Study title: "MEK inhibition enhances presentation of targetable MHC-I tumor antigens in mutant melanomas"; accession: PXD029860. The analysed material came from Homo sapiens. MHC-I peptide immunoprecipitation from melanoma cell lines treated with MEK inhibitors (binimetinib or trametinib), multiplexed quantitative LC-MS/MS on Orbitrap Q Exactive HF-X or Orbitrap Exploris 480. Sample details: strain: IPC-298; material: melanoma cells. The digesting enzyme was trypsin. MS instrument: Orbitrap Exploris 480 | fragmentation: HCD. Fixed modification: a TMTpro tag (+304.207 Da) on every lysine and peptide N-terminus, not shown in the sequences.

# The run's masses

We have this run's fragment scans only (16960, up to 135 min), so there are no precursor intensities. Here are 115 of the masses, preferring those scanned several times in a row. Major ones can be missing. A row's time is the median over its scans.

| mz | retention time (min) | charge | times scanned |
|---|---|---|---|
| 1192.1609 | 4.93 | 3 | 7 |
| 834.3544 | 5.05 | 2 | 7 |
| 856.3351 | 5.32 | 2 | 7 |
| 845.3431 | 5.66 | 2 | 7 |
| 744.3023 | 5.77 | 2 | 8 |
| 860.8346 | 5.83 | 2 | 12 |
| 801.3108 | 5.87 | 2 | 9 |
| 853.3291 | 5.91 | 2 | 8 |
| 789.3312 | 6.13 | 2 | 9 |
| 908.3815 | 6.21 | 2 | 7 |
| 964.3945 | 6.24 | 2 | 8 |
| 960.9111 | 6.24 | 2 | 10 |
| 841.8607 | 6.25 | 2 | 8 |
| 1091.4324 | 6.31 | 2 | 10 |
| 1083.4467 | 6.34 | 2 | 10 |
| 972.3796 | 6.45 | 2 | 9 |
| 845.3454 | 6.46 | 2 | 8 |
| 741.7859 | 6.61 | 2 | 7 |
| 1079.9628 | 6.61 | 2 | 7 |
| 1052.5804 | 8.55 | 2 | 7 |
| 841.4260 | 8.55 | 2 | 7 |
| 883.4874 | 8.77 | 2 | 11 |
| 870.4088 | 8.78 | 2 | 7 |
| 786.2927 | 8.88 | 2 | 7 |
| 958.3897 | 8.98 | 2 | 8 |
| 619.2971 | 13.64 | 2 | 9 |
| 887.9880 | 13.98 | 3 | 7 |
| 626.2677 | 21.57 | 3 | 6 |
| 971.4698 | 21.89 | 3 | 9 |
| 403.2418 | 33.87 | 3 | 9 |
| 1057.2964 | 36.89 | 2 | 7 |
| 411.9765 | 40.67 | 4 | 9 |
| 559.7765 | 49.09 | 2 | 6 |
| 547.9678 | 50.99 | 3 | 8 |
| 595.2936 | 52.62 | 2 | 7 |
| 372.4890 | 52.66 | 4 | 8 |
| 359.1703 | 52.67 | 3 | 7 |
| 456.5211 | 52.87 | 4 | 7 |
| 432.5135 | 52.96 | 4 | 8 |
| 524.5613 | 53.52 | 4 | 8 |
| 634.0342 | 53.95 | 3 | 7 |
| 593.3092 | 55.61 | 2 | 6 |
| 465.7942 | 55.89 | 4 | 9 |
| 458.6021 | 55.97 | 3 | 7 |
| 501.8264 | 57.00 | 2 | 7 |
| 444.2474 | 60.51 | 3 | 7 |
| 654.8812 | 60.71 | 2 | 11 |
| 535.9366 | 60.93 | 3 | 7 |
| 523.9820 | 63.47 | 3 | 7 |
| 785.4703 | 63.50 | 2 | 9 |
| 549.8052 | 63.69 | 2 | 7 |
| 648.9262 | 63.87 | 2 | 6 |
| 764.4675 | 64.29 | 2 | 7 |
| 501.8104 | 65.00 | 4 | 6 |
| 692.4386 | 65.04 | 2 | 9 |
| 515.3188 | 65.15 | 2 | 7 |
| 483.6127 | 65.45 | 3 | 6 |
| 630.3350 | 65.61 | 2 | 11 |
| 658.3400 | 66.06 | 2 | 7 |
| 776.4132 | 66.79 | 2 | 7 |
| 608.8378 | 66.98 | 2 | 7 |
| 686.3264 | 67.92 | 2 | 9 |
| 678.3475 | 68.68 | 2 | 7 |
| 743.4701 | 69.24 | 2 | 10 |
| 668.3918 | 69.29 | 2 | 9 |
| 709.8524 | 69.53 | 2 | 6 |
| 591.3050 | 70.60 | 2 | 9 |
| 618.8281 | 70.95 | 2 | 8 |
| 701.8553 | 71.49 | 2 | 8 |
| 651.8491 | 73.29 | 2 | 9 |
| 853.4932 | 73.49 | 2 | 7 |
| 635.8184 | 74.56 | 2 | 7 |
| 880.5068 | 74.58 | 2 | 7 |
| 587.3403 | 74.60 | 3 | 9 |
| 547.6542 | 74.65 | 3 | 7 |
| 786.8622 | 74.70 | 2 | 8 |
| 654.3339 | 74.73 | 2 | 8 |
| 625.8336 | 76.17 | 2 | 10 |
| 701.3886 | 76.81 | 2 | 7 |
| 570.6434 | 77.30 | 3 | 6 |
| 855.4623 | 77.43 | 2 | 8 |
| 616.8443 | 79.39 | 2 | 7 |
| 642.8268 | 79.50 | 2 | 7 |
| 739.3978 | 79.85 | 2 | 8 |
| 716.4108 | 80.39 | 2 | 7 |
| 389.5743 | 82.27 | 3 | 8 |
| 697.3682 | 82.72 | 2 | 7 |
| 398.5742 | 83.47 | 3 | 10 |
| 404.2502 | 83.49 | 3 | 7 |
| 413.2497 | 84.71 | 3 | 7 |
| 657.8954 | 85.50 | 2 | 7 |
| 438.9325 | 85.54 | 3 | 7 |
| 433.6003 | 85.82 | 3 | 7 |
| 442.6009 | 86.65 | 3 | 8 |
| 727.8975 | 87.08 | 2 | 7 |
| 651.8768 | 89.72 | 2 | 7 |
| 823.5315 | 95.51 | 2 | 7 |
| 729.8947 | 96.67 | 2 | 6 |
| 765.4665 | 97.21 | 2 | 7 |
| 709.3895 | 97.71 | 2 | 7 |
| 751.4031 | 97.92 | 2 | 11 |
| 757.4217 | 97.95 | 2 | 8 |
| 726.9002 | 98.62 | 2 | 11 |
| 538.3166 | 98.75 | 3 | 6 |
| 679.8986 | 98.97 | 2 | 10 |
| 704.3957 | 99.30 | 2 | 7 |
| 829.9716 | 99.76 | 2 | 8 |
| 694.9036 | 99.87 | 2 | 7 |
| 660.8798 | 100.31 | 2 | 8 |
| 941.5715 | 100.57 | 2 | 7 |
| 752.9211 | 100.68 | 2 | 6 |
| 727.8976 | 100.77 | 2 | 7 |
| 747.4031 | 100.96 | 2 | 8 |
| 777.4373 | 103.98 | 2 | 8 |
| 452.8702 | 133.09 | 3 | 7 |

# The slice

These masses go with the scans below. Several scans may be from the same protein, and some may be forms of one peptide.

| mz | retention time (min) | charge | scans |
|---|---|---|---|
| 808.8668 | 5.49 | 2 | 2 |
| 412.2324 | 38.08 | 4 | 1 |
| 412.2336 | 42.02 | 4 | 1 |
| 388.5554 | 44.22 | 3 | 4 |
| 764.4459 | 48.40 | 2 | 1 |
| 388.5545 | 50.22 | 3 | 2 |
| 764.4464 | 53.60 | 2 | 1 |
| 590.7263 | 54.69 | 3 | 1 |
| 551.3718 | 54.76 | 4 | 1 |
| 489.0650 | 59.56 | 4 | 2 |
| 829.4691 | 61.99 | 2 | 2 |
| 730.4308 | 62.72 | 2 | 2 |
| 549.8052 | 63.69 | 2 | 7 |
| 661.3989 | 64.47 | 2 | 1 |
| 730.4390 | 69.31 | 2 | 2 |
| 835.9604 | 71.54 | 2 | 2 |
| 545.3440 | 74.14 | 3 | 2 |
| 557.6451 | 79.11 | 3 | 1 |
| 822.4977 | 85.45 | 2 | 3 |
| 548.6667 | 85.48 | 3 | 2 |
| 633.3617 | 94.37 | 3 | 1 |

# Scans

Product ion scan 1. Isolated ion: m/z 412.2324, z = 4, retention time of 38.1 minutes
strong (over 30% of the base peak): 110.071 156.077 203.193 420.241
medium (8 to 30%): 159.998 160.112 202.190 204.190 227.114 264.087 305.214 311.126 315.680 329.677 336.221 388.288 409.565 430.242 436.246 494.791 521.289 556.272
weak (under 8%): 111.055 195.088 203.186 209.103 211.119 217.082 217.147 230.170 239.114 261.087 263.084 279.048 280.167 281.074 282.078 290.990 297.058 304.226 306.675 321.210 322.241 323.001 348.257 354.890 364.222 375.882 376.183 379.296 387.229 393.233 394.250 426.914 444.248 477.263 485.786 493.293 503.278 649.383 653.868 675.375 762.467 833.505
Shortlist:
* DTHKSEIAH, probability 0.99
Interpreted peaks:
- Imm-H, 110.07
- y1, 156.08
- y2-H2O, 209.10
- int. TH-CO, 211.12
- int. SE, 217.08
- y2, 227.11
- int. TH, 239.11
- intact tag, 305.21
- b3 2+, 329.68
- b4 3+, 364.22
- y7 3+, 375.88
- b5 3+, 393.23
- y8 3+, 409.57
- b1, 420.24
- b6 3+, 436.25
- y6-H2O 2+, 485.79
- a2, 493.29
- y6 2+, 494.79
- b2-H2O, 503.28
- b2, 521.29
- y5, 556.27
- int. KSE, 649.38
- b6 2+, 653.87
- int. KSEI, 762.47

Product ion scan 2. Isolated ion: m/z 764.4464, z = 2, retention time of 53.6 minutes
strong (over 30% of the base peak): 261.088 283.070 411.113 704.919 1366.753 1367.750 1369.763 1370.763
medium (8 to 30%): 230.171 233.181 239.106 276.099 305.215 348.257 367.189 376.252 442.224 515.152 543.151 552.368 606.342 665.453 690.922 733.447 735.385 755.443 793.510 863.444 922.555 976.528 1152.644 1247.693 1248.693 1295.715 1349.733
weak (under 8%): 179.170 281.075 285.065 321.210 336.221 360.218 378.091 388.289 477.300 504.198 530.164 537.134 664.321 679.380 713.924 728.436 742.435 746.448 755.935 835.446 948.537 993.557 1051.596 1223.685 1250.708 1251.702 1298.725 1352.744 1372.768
Shortlist:
* ATEEQLKT, probability 0.99
Interpreted peaks:
- intact tag, 305.22
- a1, 348.26
- b1, 376.25
- b2, 477.30
- y2, 552.37
- b3, 606.34
- y3, 665.45
- b7 2+, 704.92
- b4, 735.39
- precursor-H2O 2+, 755.44
- precursor-NH3 2+, 755.94
- y4, 793.51
- a5, 835.45
- b5, 863.44
- y5, 922.56
- a6, 948.54
- b6, 976.53
- y6, 1051.60
- y7, 1152.64

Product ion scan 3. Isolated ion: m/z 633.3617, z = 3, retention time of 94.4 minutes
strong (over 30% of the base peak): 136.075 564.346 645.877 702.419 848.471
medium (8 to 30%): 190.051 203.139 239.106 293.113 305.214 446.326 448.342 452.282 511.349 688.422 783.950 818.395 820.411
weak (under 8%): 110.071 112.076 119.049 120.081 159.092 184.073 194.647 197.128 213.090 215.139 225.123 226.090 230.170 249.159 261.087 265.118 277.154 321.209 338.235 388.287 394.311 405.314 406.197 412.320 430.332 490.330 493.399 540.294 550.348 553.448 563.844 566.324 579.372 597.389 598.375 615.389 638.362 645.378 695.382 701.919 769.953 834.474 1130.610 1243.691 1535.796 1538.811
Shortlist:
* FWGKYLYEIA, probability 0.99
Interpreted peaks:
- Imm-F, 120.08
- Imm-Y, 136.08
- Imm-W, 159.09
- y2, 203.14
- int. YL-CO, 249.16
- int. YE-CO, 265.12
- int. YL, 277.15
- int. YE, 293.11
- intact tag, 305.21
- int. LYE, 406.20
- b1, 452.28
- int. GK, 490.33
- b4 2+, 564.35
- b2, 638.36
- b5 2+, 645.88
- b3, 695.38
- b6 2+, 702.42
- b7 2+, 783.95
- b8 2+, 848.47
- y8-NH3, 1243.69

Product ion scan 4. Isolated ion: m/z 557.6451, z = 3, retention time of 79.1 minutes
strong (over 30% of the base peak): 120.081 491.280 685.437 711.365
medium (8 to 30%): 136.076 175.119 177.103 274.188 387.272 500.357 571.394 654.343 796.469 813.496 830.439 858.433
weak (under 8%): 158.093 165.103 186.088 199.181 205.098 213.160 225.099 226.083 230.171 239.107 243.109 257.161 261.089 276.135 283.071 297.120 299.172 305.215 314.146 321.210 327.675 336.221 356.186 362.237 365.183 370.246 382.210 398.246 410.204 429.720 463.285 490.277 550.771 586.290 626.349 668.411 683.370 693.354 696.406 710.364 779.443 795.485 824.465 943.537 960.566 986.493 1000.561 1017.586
Shortlist:
* GEYGFQNALIVR, probability 0.99
Interpreted peaks:
- Imm-F, 120.08
- Imm-Y, 136.08
- y1-NH3, 158.09
- y1, 175.12
- int. GF-CO, 177.10
- int. NA, 186.09
- int. GF, 205.10
- int. IV, 213.16
- int. QN, 243.11
- y2-NH3, 257.16
- y2, 274.19
- int. FQ, 276.14
- int. NAL, 299.17
- intact tag, 305.22
- int. QNA, 314.15
- b1, 362.24
- y3-NH3, 370.25
- y3, 387.27
- a2, 463.29
- b2, 491.28
- y4, 500.36
- y5, 571.39
- a3, 626.35
- b3, 654.34
- y6-NH3, 668.41
- a4, 683.37
- y6, 685.44
- b4-H2O, 693.35
- b4, 711.37
- y7-NH3, 796.47
- y7, 813.50
- a5, 830.44
- b5, 858.43
- y8-NH3, 943.54
- y8, 960.57
- b6, 986.49
- y9-NH3, 1000.56
- y9, 1017.59

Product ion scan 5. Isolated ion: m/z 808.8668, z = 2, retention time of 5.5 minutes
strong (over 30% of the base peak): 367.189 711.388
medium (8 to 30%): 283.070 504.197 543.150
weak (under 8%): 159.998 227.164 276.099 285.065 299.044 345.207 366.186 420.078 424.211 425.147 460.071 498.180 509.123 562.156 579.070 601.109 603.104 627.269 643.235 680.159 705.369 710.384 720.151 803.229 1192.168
Shortlist: unidentified

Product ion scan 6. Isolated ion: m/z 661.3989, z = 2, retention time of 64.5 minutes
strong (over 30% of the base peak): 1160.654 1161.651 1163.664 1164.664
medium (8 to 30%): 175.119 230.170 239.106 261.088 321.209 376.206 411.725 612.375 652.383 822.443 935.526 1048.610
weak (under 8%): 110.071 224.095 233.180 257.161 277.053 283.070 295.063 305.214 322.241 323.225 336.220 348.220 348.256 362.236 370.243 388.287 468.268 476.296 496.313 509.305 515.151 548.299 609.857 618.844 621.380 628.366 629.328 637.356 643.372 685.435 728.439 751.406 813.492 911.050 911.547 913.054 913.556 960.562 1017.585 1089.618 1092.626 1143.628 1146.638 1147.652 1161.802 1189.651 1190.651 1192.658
Against scan 4, the neutral mass is about 349.13 Da lighter. Shared peaks include scan 4's b1, y1, y6, y7 and y8. Shifted by that mass: scan 4's b5 to 509.31 (b2 here), b6 to 637.36 (b3 here).
Shortlist:
* GFQNALIVR, probability 0.90
Interpreted peaks:
- y1, 175.12
- y2-NH3, 257.16
- intact tag, 305.21
- b1, 362.24
- y3-NH3, 370.24
- b2, 509.31
- b3, 637.36
- y6, 685.44
- b4, 751.41
- y7, 813.49
- b5, 822.44
- b6, 935.53
- y8, 960.56
- b7, 1048.61

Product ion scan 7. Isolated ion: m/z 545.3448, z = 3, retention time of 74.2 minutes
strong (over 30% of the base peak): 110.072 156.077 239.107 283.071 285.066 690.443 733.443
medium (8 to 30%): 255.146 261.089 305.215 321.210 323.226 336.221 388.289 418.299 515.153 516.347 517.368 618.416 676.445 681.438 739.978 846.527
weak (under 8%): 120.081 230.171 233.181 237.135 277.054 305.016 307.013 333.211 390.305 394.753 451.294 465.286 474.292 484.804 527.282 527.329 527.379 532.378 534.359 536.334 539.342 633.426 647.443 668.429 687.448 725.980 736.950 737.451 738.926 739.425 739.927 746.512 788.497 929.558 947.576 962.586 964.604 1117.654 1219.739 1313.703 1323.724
Shortlist:
* LVTDLTKVH, probability 0.99
Interpreted peaks:
- Imm-H, 110.07
- y1, 156.08
- y2-H2O, 237.14
- y2, 255.15
- intact tag, 305.22
- a1, 390.31
- y4 2+, 394.75
- b1, 418.30
- y5 2+, 451.29
- int. TK-H2O, 516.35
- b2, 517.37
- int. KV, 532.38
- int. TK, 534.36
- precursor-H2O 3+, 539.34
- b3, 618.42
- int. TKV, 633.43
- int. LTK, 647.44
- b7-H2O 2+, 681.44
- y3, 687.45
- b7 2+, 690.44
- b4, 733.44
- b8 2+, 739.98
- int. LTKV, 746.51
- y4, 788.50
- b5, 846.53
- b6-H2O, 929.56
- b6, 947.58
- y7, 1117.65

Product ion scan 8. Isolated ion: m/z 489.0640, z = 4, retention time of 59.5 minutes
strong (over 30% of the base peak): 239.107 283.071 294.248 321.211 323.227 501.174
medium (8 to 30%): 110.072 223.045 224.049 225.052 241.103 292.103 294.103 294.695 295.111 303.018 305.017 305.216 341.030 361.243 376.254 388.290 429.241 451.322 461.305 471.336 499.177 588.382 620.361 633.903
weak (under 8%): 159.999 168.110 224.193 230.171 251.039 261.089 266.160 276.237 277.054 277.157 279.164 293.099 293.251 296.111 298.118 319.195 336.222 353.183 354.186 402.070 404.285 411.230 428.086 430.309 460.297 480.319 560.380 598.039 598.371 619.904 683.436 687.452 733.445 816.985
Shortlist:
* VTDLTKVHK, probability 0.90
Interpreted peaks:
- Imm-H, 110.07
- y2 2+, 294.70
- intact tag, 305.22
- b1, 404.29
- y1, 451.32
- y4 2+, 560.38
- y2, 588.38
- b3, 620.36
- b6 2+, 633.90
- b7 2+, 683.44
- y3, 687.45
- b4, 733.45

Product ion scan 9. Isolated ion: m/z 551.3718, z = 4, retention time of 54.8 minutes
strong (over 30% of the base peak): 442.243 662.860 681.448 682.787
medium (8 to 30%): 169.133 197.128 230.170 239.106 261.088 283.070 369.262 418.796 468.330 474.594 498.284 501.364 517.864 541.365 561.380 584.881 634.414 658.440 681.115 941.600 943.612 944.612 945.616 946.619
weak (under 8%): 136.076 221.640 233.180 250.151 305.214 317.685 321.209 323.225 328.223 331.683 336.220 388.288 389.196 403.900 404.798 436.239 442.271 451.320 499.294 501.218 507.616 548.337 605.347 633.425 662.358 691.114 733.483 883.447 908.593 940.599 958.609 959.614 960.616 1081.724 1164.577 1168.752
Shortlist:
* KVVVSPTKK, probability 0.90
Interpreted peaks:
- intact tag, 305.21
- b1 2+, 369.26
- b2 2+, 418.80
- y1, 451.32
- b3 2+, 468.33
- b4 2+, 517.86
- y4 2+, 541.37
- b5 2+, 561.38
- y5 2+, 584.88
- y6 2+, 634.41
- y8 2+, 733.48
- y4, 1081.72
- y5, 1168.75

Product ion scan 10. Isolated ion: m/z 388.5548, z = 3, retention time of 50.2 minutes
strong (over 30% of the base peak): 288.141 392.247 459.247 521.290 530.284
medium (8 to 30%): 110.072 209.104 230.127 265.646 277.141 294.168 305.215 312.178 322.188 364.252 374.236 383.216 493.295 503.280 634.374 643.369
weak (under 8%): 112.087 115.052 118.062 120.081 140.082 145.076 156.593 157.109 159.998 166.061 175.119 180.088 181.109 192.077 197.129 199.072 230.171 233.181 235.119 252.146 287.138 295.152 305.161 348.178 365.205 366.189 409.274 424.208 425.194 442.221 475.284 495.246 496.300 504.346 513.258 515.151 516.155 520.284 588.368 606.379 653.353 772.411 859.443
Shortlist:
* SEIAHRF, probability 0.98
Interpreted peaks:
- Imm-H, 110.07
- Imm-R-NH3, 112.09
- Imm-F, 120.08
- int. AH-CO, 181.11
- int. AH, 209.10
- y3 2+, 230.13
- y4 2+, 265.65
- int. HR, 294.17
- y2-NH3, 305.16
- intact tag, 305.22
- y2, 322.19
- a1, 364.25
- int. AHR, 365.21
- b1, 392.25
- y3-NH3, 442.22
- y3, 459.25
- a2, 493.30
- b2-H2O, 503.28
- y4-NH3, 513.26
- b2, 521.29
- y4, 530.28
- a3, 606.38
- b3, 634.37
- y5, 643.37
- y6, 772.41

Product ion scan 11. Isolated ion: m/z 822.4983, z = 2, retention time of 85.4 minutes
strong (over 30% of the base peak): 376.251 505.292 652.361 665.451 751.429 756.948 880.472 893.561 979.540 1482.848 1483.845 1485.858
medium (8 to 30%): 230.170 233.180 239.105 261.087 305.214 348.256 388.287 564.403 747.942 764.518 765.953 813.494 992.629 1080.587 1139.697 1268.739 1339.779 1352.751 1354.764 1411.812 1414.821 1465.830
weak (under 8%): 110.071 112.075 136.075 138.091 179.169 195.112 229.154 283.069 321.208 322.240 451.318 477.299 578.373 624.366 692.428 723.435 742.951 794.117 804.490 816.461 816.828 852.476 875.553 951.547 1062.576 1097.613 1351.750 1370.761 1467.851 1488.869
Shortlist:
* AEFVEVTKL, probability 0.99
Interpreted peaks:
- intact tag, 305.21
- a1, 348.26
- b1, 376.25
- a2, 477.30
- b2, 505.29
- y2, 564.40
- a3, 624.37
- b3, 652.36
- y3, 665.45
- a4, 723.44
- b8-H2O 2+, 747.94
- b4, 751.43
- b8 2+, 756.95
- y4, 764.52
- precursor-H2O 2+, 813.49
- a5, 852.48
- y5-H2O, 875.55
- b5, 880.47
- y5, 893.56
- a6, 951.55
- b6, 979.54
- y6, 992.63
- b7-H2O, 1062.58
- b7, 1080.59
- y7, 1139.70
- y8, 1268.74

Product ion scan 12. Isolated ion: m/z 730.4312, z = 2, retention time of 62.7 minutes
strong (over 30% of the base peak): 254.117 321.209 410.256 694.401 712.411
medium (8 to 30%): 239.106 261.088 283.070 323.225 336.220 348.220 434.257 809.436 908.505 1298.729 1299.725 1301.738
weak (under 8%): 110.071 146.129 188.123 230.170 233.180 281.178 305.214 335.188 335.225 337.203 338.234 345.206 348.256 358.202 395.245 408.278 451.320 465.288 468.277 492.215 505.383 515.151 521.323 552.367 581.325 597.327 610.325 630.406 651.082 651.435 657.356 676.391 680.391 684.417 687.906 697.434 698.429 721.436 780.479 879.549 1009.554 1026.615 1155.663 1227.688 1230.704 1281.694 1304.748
Shortlist:
* EFVEVTK, probability 0.90
Interpreted peaks:
- intact tag, 305.21
- b1, 434.26
- y1, 451.32
- y2, 552.37
- b2, 581.33
- y3, 651.44
- b3, 680.39
- precursor-H2O 2+, 721.44
- y4, 780.48
- b4, 809.44
- y5, 879.55
- b5, 908.51
- b6, 1009.55
- y6, 1026.62

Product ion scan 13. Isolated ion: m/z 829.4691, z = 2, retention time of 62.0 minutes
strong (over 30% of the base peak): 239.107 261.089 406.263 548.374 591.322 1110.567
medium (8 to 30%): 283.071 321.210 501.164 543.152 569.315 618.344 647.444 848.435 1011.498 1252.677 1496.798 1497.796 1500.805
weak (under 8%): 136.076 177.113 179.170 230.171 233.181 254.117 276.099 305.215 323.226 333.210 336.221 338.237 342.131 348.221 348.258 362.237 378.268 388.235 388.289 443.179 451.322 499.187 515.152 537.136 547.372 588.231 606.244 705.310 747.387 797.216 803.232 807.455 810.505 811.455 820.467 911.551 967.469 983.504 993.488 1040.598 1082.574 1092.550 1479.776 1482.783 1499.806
Shortlist:
* TPDETYVPK, probability 0.99
Interpreted peaks:
- Imm-Y, 136.08
- intact tag, 305.22
- int. PDE, 342.13
- a1, 378.27
- b1, 406.26
- int. PDET, 443.18
- y1, 451.32
- y2, 548.37
- y7-H2O 2+, 569.32
- int. PDETY, 606.24
- b3, 618.34
- y3, 647.44
- int. PDETYV, 705.31
- b4, 747.39
- y4, 810.51
- precursor-H2O 2+, 820.47
- b5, 848.44
- y5, 911.55
- a6, 983.50
- b6-H2O, 993.49
- b6, 1011.50
- y6, 1040.60
- a7, 1082.57
- b7-H2O, 1092.55
- b7, 1110.57
- y8, 1252.68

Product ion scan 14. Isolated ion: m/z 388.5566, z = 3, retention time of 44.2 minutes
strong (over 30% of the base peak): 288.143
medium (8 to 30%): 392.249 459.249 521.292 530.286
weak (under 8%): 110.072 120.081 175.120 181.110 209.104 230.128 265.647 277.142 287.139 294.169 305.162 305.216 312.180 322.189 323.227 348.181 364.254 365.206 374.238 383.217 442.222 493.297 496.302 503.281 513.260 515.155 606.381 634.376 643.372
The same precursor as scan 10, but 6 min earlier. Recurring here: that scan's b2, b3, y2, y3, y3 2+, y4, y4 2+ and y5.
Shortlist:
* SEIAHRF, probability 0.99
Interpreted peaks:
- Imm-H, 110.07
- Imm-F, 120.08
- int. AH-CO, 181.11
- int. AH, 209.10
- y3 2+, 230.13
- y4 2+, 265.65
- int. HR, 294.17
- y2-NH3, 305.16
- intact tag, 305.22
- y2, 322.19
- a1, 364.25
- int. AHR, 365.21
- b1, 392.25
- y3-NH3, 442.22
- y3, 459.25
- a2, 493.30
- b2-H2O, 503.28
- y4-NH3, 513.26
- b2, 521.29
- y4, 530.29
- a3, 606.38
- b3, 634.38
- y5, 643.37

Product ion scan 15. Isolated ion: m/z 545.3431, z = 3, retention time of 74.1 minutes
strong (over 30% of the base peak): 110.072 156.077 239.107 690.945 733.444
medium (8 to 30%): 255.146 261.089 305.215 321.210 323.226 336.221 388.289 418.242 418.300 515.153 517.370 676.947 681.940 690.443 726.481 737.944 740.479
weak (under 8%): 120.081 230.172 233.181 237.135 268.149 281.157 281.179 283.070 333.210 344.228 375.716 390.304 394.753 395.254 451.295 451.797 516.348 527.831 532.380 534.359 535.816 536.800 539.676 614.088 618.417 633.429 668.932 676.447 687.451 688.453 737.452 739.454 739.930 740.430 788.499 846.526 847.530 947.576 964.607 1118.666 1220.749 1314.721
Same precursor as scan 7 and at about the same time. Shared peaks include that scan's b6, b7 2+, y1, y2, y3, y4, y4 2+ and y5 2+.
Shortlist:
* LVTDLTKVH, probability 0.99
Interpreted peaks:
- Imm-H, 110.07
- y1, 156.08
- y2-H2O, 237.14
- y2, 255.15
- intact tag, 305.22
- y3 2+, 344.23
- a1, 390.30
- y4 2+, 394.75
- b1, 418.30
- y5 2+, 451.30
- y5 2+ M+1, 451.80
- int. TK-H2O, 516.35
- b2, 517.37
- int. KV, 532.38
- int. TK, 534.36
- b3, 618.42
- int. TKV, 633.43
- y3, 687.45
- b7 2+, 690.44
- b4, 733.44
- y4, 788.50
- b5, 846.53
- b6, 947.58

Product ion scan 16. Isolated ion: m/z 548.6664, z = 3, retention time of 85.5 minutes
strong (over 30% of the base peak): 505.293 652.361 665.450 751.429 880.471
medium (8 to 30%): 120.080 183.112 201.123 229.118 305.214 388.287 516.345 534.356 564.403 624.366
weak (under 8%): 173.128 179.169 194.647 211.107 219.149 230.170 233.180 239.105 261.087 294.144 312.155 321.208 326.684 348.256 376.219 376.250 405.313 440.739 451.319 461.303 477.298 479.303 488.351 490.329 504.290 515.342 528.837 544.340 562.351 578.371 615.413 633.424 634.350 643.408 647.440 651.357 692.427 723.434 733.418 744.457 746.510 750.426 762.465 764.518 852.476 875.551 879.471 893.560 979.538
Same neutral mass as scan 11, in a different charge state and at about the same time. Shared peaks include that scan's b3, b4, b5, b6, y2, y3, y4 and y5.
Shortlist:
* AEFVEVTKL, probability 0.99
Interpreted peaks:
- Imm-F, 120.08
- int. VT-CO, 173.13
- int. VT-H2O, 183.11
- int. VT, 201.12
- int. VE-H2O, 211.11
- int. VE, 229.12
- intact tag, 305.21
- a1, 348.26
- b1, 376.25
- a2, 477.30
- b2, 505.29
- int. TK-H2O, 516.35
- int. TK, 534.36
- y2, 564.40
- int. VTK-H2O, 615.41
- a3, 624.37
- int. VTK, 633.42
- b3-H2O, 634.35
- y3-H2O, 647.44
- b3, 652.36
- y3, 665.45
- a4, 723.43
- b4-H2O, 733.42
- y4-H2O, 746.51
- b4, 751.43
- int. EVTK, 762.47
- y4, 764.52
- a5, 852.48
- y5-H2O, 875.55
- b5, 880.47
- y5, 893.56
- b6, 979.54

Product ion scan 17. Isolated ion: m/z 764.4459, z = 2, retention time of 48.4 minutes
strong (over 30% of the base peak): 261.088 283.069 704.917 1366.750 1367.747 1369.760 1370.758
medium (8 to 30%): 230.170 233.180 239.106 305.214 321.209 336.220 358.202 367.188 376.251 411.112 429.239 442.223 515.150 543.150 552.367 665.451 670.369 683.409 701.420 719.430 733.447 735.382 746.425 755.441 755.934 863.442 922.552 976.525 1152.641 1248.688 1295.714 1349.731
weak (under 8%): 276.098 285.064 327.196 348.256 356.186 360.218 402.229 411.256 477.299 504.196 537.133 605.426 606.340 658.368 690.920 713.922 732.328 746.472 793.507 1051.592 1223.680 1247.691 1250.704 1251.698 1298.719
Same precursor as scan 2, but 5 min earlier. Shared peaks include that scan's b6, b7 2+, y2, y3, y4, y5, y6 and y7.
Shortlist:
* ATEEQLKT, probability 0.99
Interpreted peaks:
- intact tag, 305.21
- a1, 348.26
- b1, 376.25
- b2, 477.30
- y2, 552.37
- b3, 606.34
- y3, 665.45
- b7 2+, 704.92
- b4, 735.38
- precursor-H2O 2+, 755.44
- precursor-NH3 2+, 755.93
- y4, 793.51
- b5, 863.44
- y5, 922.55
- b6, 976.53
- y6, 1051.59
- y7, 1152.64

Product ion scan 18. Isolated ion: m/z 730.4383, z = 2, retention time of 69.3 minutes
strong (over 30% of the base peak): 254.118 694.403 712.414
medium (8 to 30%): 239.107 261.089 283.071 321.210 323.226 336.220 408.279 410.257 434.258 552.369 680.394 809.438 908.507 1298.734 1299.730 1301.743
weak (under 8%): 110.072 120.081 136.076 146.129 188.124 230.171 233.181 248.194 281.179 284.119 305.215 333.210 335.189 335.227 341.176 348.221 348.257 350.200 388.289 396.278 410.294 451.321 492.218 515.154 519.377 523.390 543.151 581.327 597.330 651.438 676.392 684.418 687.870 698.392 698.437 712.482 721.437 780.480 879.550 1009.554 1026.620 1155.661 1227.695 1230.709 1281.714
Same precursor as scan 12, but 7 min later. Recurring here: that scan's b5, b6, y1, y2, y3, y4, y5 and y6.
Shortlist:
* EFVEVTK, probability 0.99
Interpreted peaks:
- Imm-F, 120.08
- intact tag, 305.22
- b1, 434.26
- y1, 451.32
- y2, 552.37
- b2, 581.33
- y3, 651.44
- b3, 680.39
- precursor-H2O 2+, 721.44
- y4, 780.48
- b4, 809.44
- y5, 879.55
- b5, 908.51
- b6, 1009.55
- y6, 1026.62

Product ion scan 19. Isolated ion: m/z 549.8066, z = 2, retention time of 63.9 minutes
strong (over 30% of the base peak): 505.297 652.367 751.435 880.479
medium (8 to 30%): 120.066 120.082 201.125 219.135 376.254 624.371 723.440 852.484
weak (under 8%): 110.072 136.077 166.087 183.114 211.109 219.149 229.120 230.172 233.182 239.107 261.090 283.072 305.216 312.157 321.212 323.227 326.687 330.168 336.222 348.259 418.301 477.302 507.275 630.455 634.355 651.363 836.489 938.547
Relative to scan 16, the neutral mass is about 545.38 Da lighter. Shared peaks include that scan's b1, b2, b3, b4 and b5. Shifted by that mass: that scan's y3 to 120.07 (y1 here), y4 to 219.14 (y2 here).
Shortlist:
* AEFVEVT, probability 0.99
Interpreted peaks:
- y1, 120.07
- Imm-F, 120.08
- y2-H2O, 201.13
- int. VE-H2O, 211.11
- y2, 219.14
- int. VE, 229.12
- intact tag, 305.22
- y3-H2O, 330.17
- a1, 348.26
- b1, 376.25
- a2, 477.30
- b2, 505.30
- a3, 624.37
- b3-H2O, 634.36
- b3, 652.37
- a4, 723.44
- b4, 751.44
- a5, 852.48
- b5, 880.48

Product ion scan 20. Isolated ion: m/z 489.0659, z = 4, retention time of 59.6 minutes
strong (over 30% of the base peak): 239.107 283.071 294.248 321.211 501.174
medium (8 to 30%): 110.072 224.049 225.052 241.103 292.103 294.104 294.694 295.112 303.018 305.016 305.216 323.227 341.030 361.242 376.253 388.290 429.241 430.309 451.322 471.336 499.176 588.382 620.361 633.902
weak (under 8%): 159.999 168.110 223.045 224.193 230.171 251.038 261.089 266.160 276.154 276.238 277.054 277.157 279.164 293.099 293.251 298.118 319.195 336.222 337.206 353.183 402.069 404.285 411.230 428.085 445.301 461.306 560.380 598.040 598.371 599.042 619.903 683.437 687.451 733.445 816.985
Same precursor as scan 8 and at about the same time. Shared peaks include that scan's b4, b6 2+, b7 2+, y1, y2, y2 2+, y3 and y4 2+.
Shortlist:
* VTDLTKVHK, probability 0.99
Interpreted peaks:
- Imm-H, 110.07
- y2 2+, 294.69
- intact tag, 305.22
- b1, 404.29
- y6 3+, 445.30
- y1, 451.32
- y4 2+, 560.38
- y2, 588.38
- b3, 620.36
- b6 2+, 633.90
- b7 2+, 683.44
- y3, 687.45
- b4, 733.45

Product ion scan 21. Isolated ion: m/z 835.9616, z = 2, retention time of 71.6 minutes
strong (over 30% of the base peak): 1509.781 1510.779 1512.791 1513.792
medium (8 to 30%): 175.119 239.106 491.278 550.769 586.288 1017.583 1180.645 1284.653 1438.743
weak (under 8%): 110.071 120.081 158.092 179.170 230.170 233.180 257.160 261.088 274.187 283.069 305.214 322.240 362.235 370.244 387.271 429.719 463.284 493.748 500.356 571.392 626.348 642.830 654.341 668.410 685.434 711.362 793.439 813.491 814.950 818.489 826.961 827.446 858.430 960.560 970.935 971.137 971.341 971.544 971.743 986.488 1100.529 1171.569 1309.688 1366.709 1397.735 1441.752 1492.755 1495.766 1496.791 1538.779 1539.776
The same neutral mass as scan 4, in a different charge state, but 8 min earlier. Shared peaks include scan 4's y2, y3, y4, y5, y6, y7, y8 and y9.
Shortlist:
* GEYGFQNALIVR, probability 0.99
Interpreted peaks:
- Imm-F, 120.08
- y1-NH3, 158.09
- y1, 175.12
- y2-NH3, 257.16
- y2, 274.19
- intact tag, 305.21
- b1, 362.24
- y3-NH3, 370.24
- y3, 387.27
- a2, 463.28
- b2, 491.28
- y4, 500.36
- y5, 571.39
- a3, 626.35
- b3, 654.34
- y6-NH3, 668.41
- y6, 685.43
- b4, 711.36
- y7, 813.49
- precursor-H2O 2+, 826.96
- precursor-NH3 2+, 827.45
- b5, 858.43
- y8, 960.56
- b6, 986.49
- y9, 1017.58
- b7, 1100.53
- b8, 1171.57
- y10, 1180.65
- b9, 1284.65
- y11, 1309.69
- b10, 1397.74

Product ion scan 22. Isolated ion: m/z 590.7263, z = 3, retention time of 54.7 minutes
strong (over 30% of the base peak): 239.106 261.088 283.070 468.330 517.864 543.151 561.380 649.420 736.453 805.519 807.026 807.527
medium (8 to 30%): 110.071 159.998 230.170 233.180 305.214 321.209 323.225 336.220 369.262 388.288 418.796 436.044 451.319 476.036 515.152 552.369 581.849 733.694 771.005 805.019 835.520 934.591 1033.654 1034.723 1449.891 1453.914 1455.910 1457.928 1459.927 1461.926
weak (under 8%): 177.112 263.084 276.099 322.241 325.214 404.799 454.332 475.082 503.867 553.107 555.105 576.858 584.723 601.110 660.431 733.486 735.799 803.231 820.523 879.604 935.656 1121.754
Relative to scan 9, the neutral mass is about 432.30 Da lighter. Shared peaks include scan 9's b1 2+, b2 2+, b3 2+, b4 2+, b5 2+ and y1. Moved by the same mass, divided by the ion's charge: scan 9's y4 to 649.42 (y3 here), y4 2+ to 325.21 (y3 2+ here), y5 to 736.45 (y4 here).
Shortlist:
* KVVVSPTK, probability 0.99
Interpreted peaks:
- intact tag, 305.21
- y3 2+, 325.21
- b1 2+, 369.26
- b2 2+, 418.80
- y1, 451.32
- b3 2+, 468.33
- b4 2+, 517.86
- y2, 552.37
- b5 2+, 561.38
- precursor-H2O 3+, 584.72
- y3, 649.42
- b7 2+, 660.43
- y4, 736.45
- y5, 835.52
- y6, 934.59
- b3, 935.66
- y7, 1033.65
- b4, 1034.72
- b5, 1121.75

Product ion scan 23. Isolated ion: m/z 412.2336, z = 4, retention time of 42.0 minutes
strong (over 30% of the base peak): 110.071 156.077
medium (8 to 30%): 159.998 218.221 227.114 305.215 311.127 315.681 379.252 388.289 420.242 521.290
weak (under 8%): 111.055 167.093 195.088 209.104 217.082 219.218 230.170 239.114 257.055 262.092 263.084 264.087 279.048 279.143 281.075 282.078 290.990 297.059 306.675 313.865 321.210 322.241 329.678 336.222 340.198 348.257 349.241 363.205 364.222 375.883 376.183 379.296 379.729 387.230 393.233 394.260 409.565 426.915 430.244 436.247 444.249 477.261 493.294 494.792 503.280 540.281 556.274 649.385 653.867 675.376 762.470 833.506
Same precursor as scan 1, but 4 min later. Shared peaks include that scan's b6 2+, b6 3+, y1, y2, y5, y6 2+, y7 3+ and y8 3+.
Shortlist:
* DTHKSEIAH, probability 0.99
Interpreted peaks:
- Imm-H, 110.07
- y1, 156.08
- y2-H2O, 209.10
- int. SE, 217.08
- y2, 227.11
- int. TH, 239.11
- intact tag, 305.22
- b3 2+, 329.68
- y3, 340.20
- b4 3+, 364.22
- y7 3+, 375.88
- b5 3+, 393.23
- y8 3+, 409.57
- b1, 420.24
- b6 3+, 436.25
- a2, 493.29
- y6 2+, 494.79
- b2-H2O, 503.28
- b2, 521.29
- y5, 556.27
- int. KSE, 649.39
- b6 2+, 653.87
- int. KSEI, 762.47

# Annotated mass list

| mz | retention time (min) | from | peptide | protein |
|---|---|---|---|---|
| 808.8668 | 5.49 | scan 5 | unknown | - |
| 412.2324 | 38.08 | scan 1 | DTHKSEIAH | ALB of Bos taurus, a contaminant |
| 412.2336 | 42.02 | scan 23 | DTHKSEIAH | ALB of Bos taurus, a contaminant |
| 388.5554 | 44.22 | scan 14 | SEIAHRF | ALB of Bos taurus, a contaminant |
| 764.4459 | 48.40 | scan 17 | ATEEQLKT | ALB of Bos taurus, a contaminant |
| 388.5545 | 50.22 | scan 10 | SEIAHRF | ALB of Bos taurus, a contaminant |
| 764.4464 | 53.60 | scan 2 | ATEEQLKT | ALB of Bos taurus, a contaminant |
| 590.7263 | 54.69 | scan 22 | KVVVSPTK | NCL |
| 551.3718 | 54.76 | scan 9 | KVVVSPTKK | NCL |
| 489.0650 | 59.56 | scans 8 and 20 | VTDLTKVHK | ALB of Bos taurus, a contaminant |
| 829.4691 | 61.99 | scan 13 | TPDETYVPK | ALB of Bos taurus, a contaminant |
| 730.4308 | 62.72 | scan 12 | EFVEVTK | ALB of Bos taurus, a contaminant |
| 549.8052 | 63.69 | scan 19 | AEFVEVT | ALB of Bos taurus, a contaminant |
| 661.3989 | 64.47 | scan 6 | GFQNALIVR | ALB of Bos taurus, a contaminant |
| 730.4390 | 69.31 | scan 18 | EFVEVTK | ALB of Bos taurus, a contaminant |
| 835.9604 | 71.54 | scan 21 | GEYGFQNALIVR | ALB of Bos taurus, a contaminant |
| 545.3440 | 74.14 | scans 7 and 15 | LVTDLTKVH | ALB of Bos taurus, a contaminant |
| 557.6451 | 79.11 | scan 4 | GEYGFQNALIVR | ALB of Bos taurus, a contaminant |
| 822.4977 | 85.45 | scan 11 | AEFVEVTKL | ALB of Bos taurus, a contaminant |
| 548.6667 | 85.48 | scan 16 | AEFVEVTKL | ALB of Bos taurus, a contaminant |
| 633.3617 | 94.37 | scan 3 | FWGKYLYEIA | ALB of Bos taurus, a contaminant |

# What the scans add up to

- Scans 1, 2, 3, 4, 6, 7, 8, 10, 11, 12, 13, 14, 15, 16, 17, 18, 19, 20, 21 and 23: 12 peptides of Albumin (ALB, P02769, Bos taurus), a common contaminant. These scans cover residues 25-35, 157-166, 249-266, 422-433, 515-523 and 562-569 of its 607 residues.
- Scans 9 and 22: 2 peptides of Nucleolin (NCL, P19338). These scans cover residues 63-71 of its 710 residues.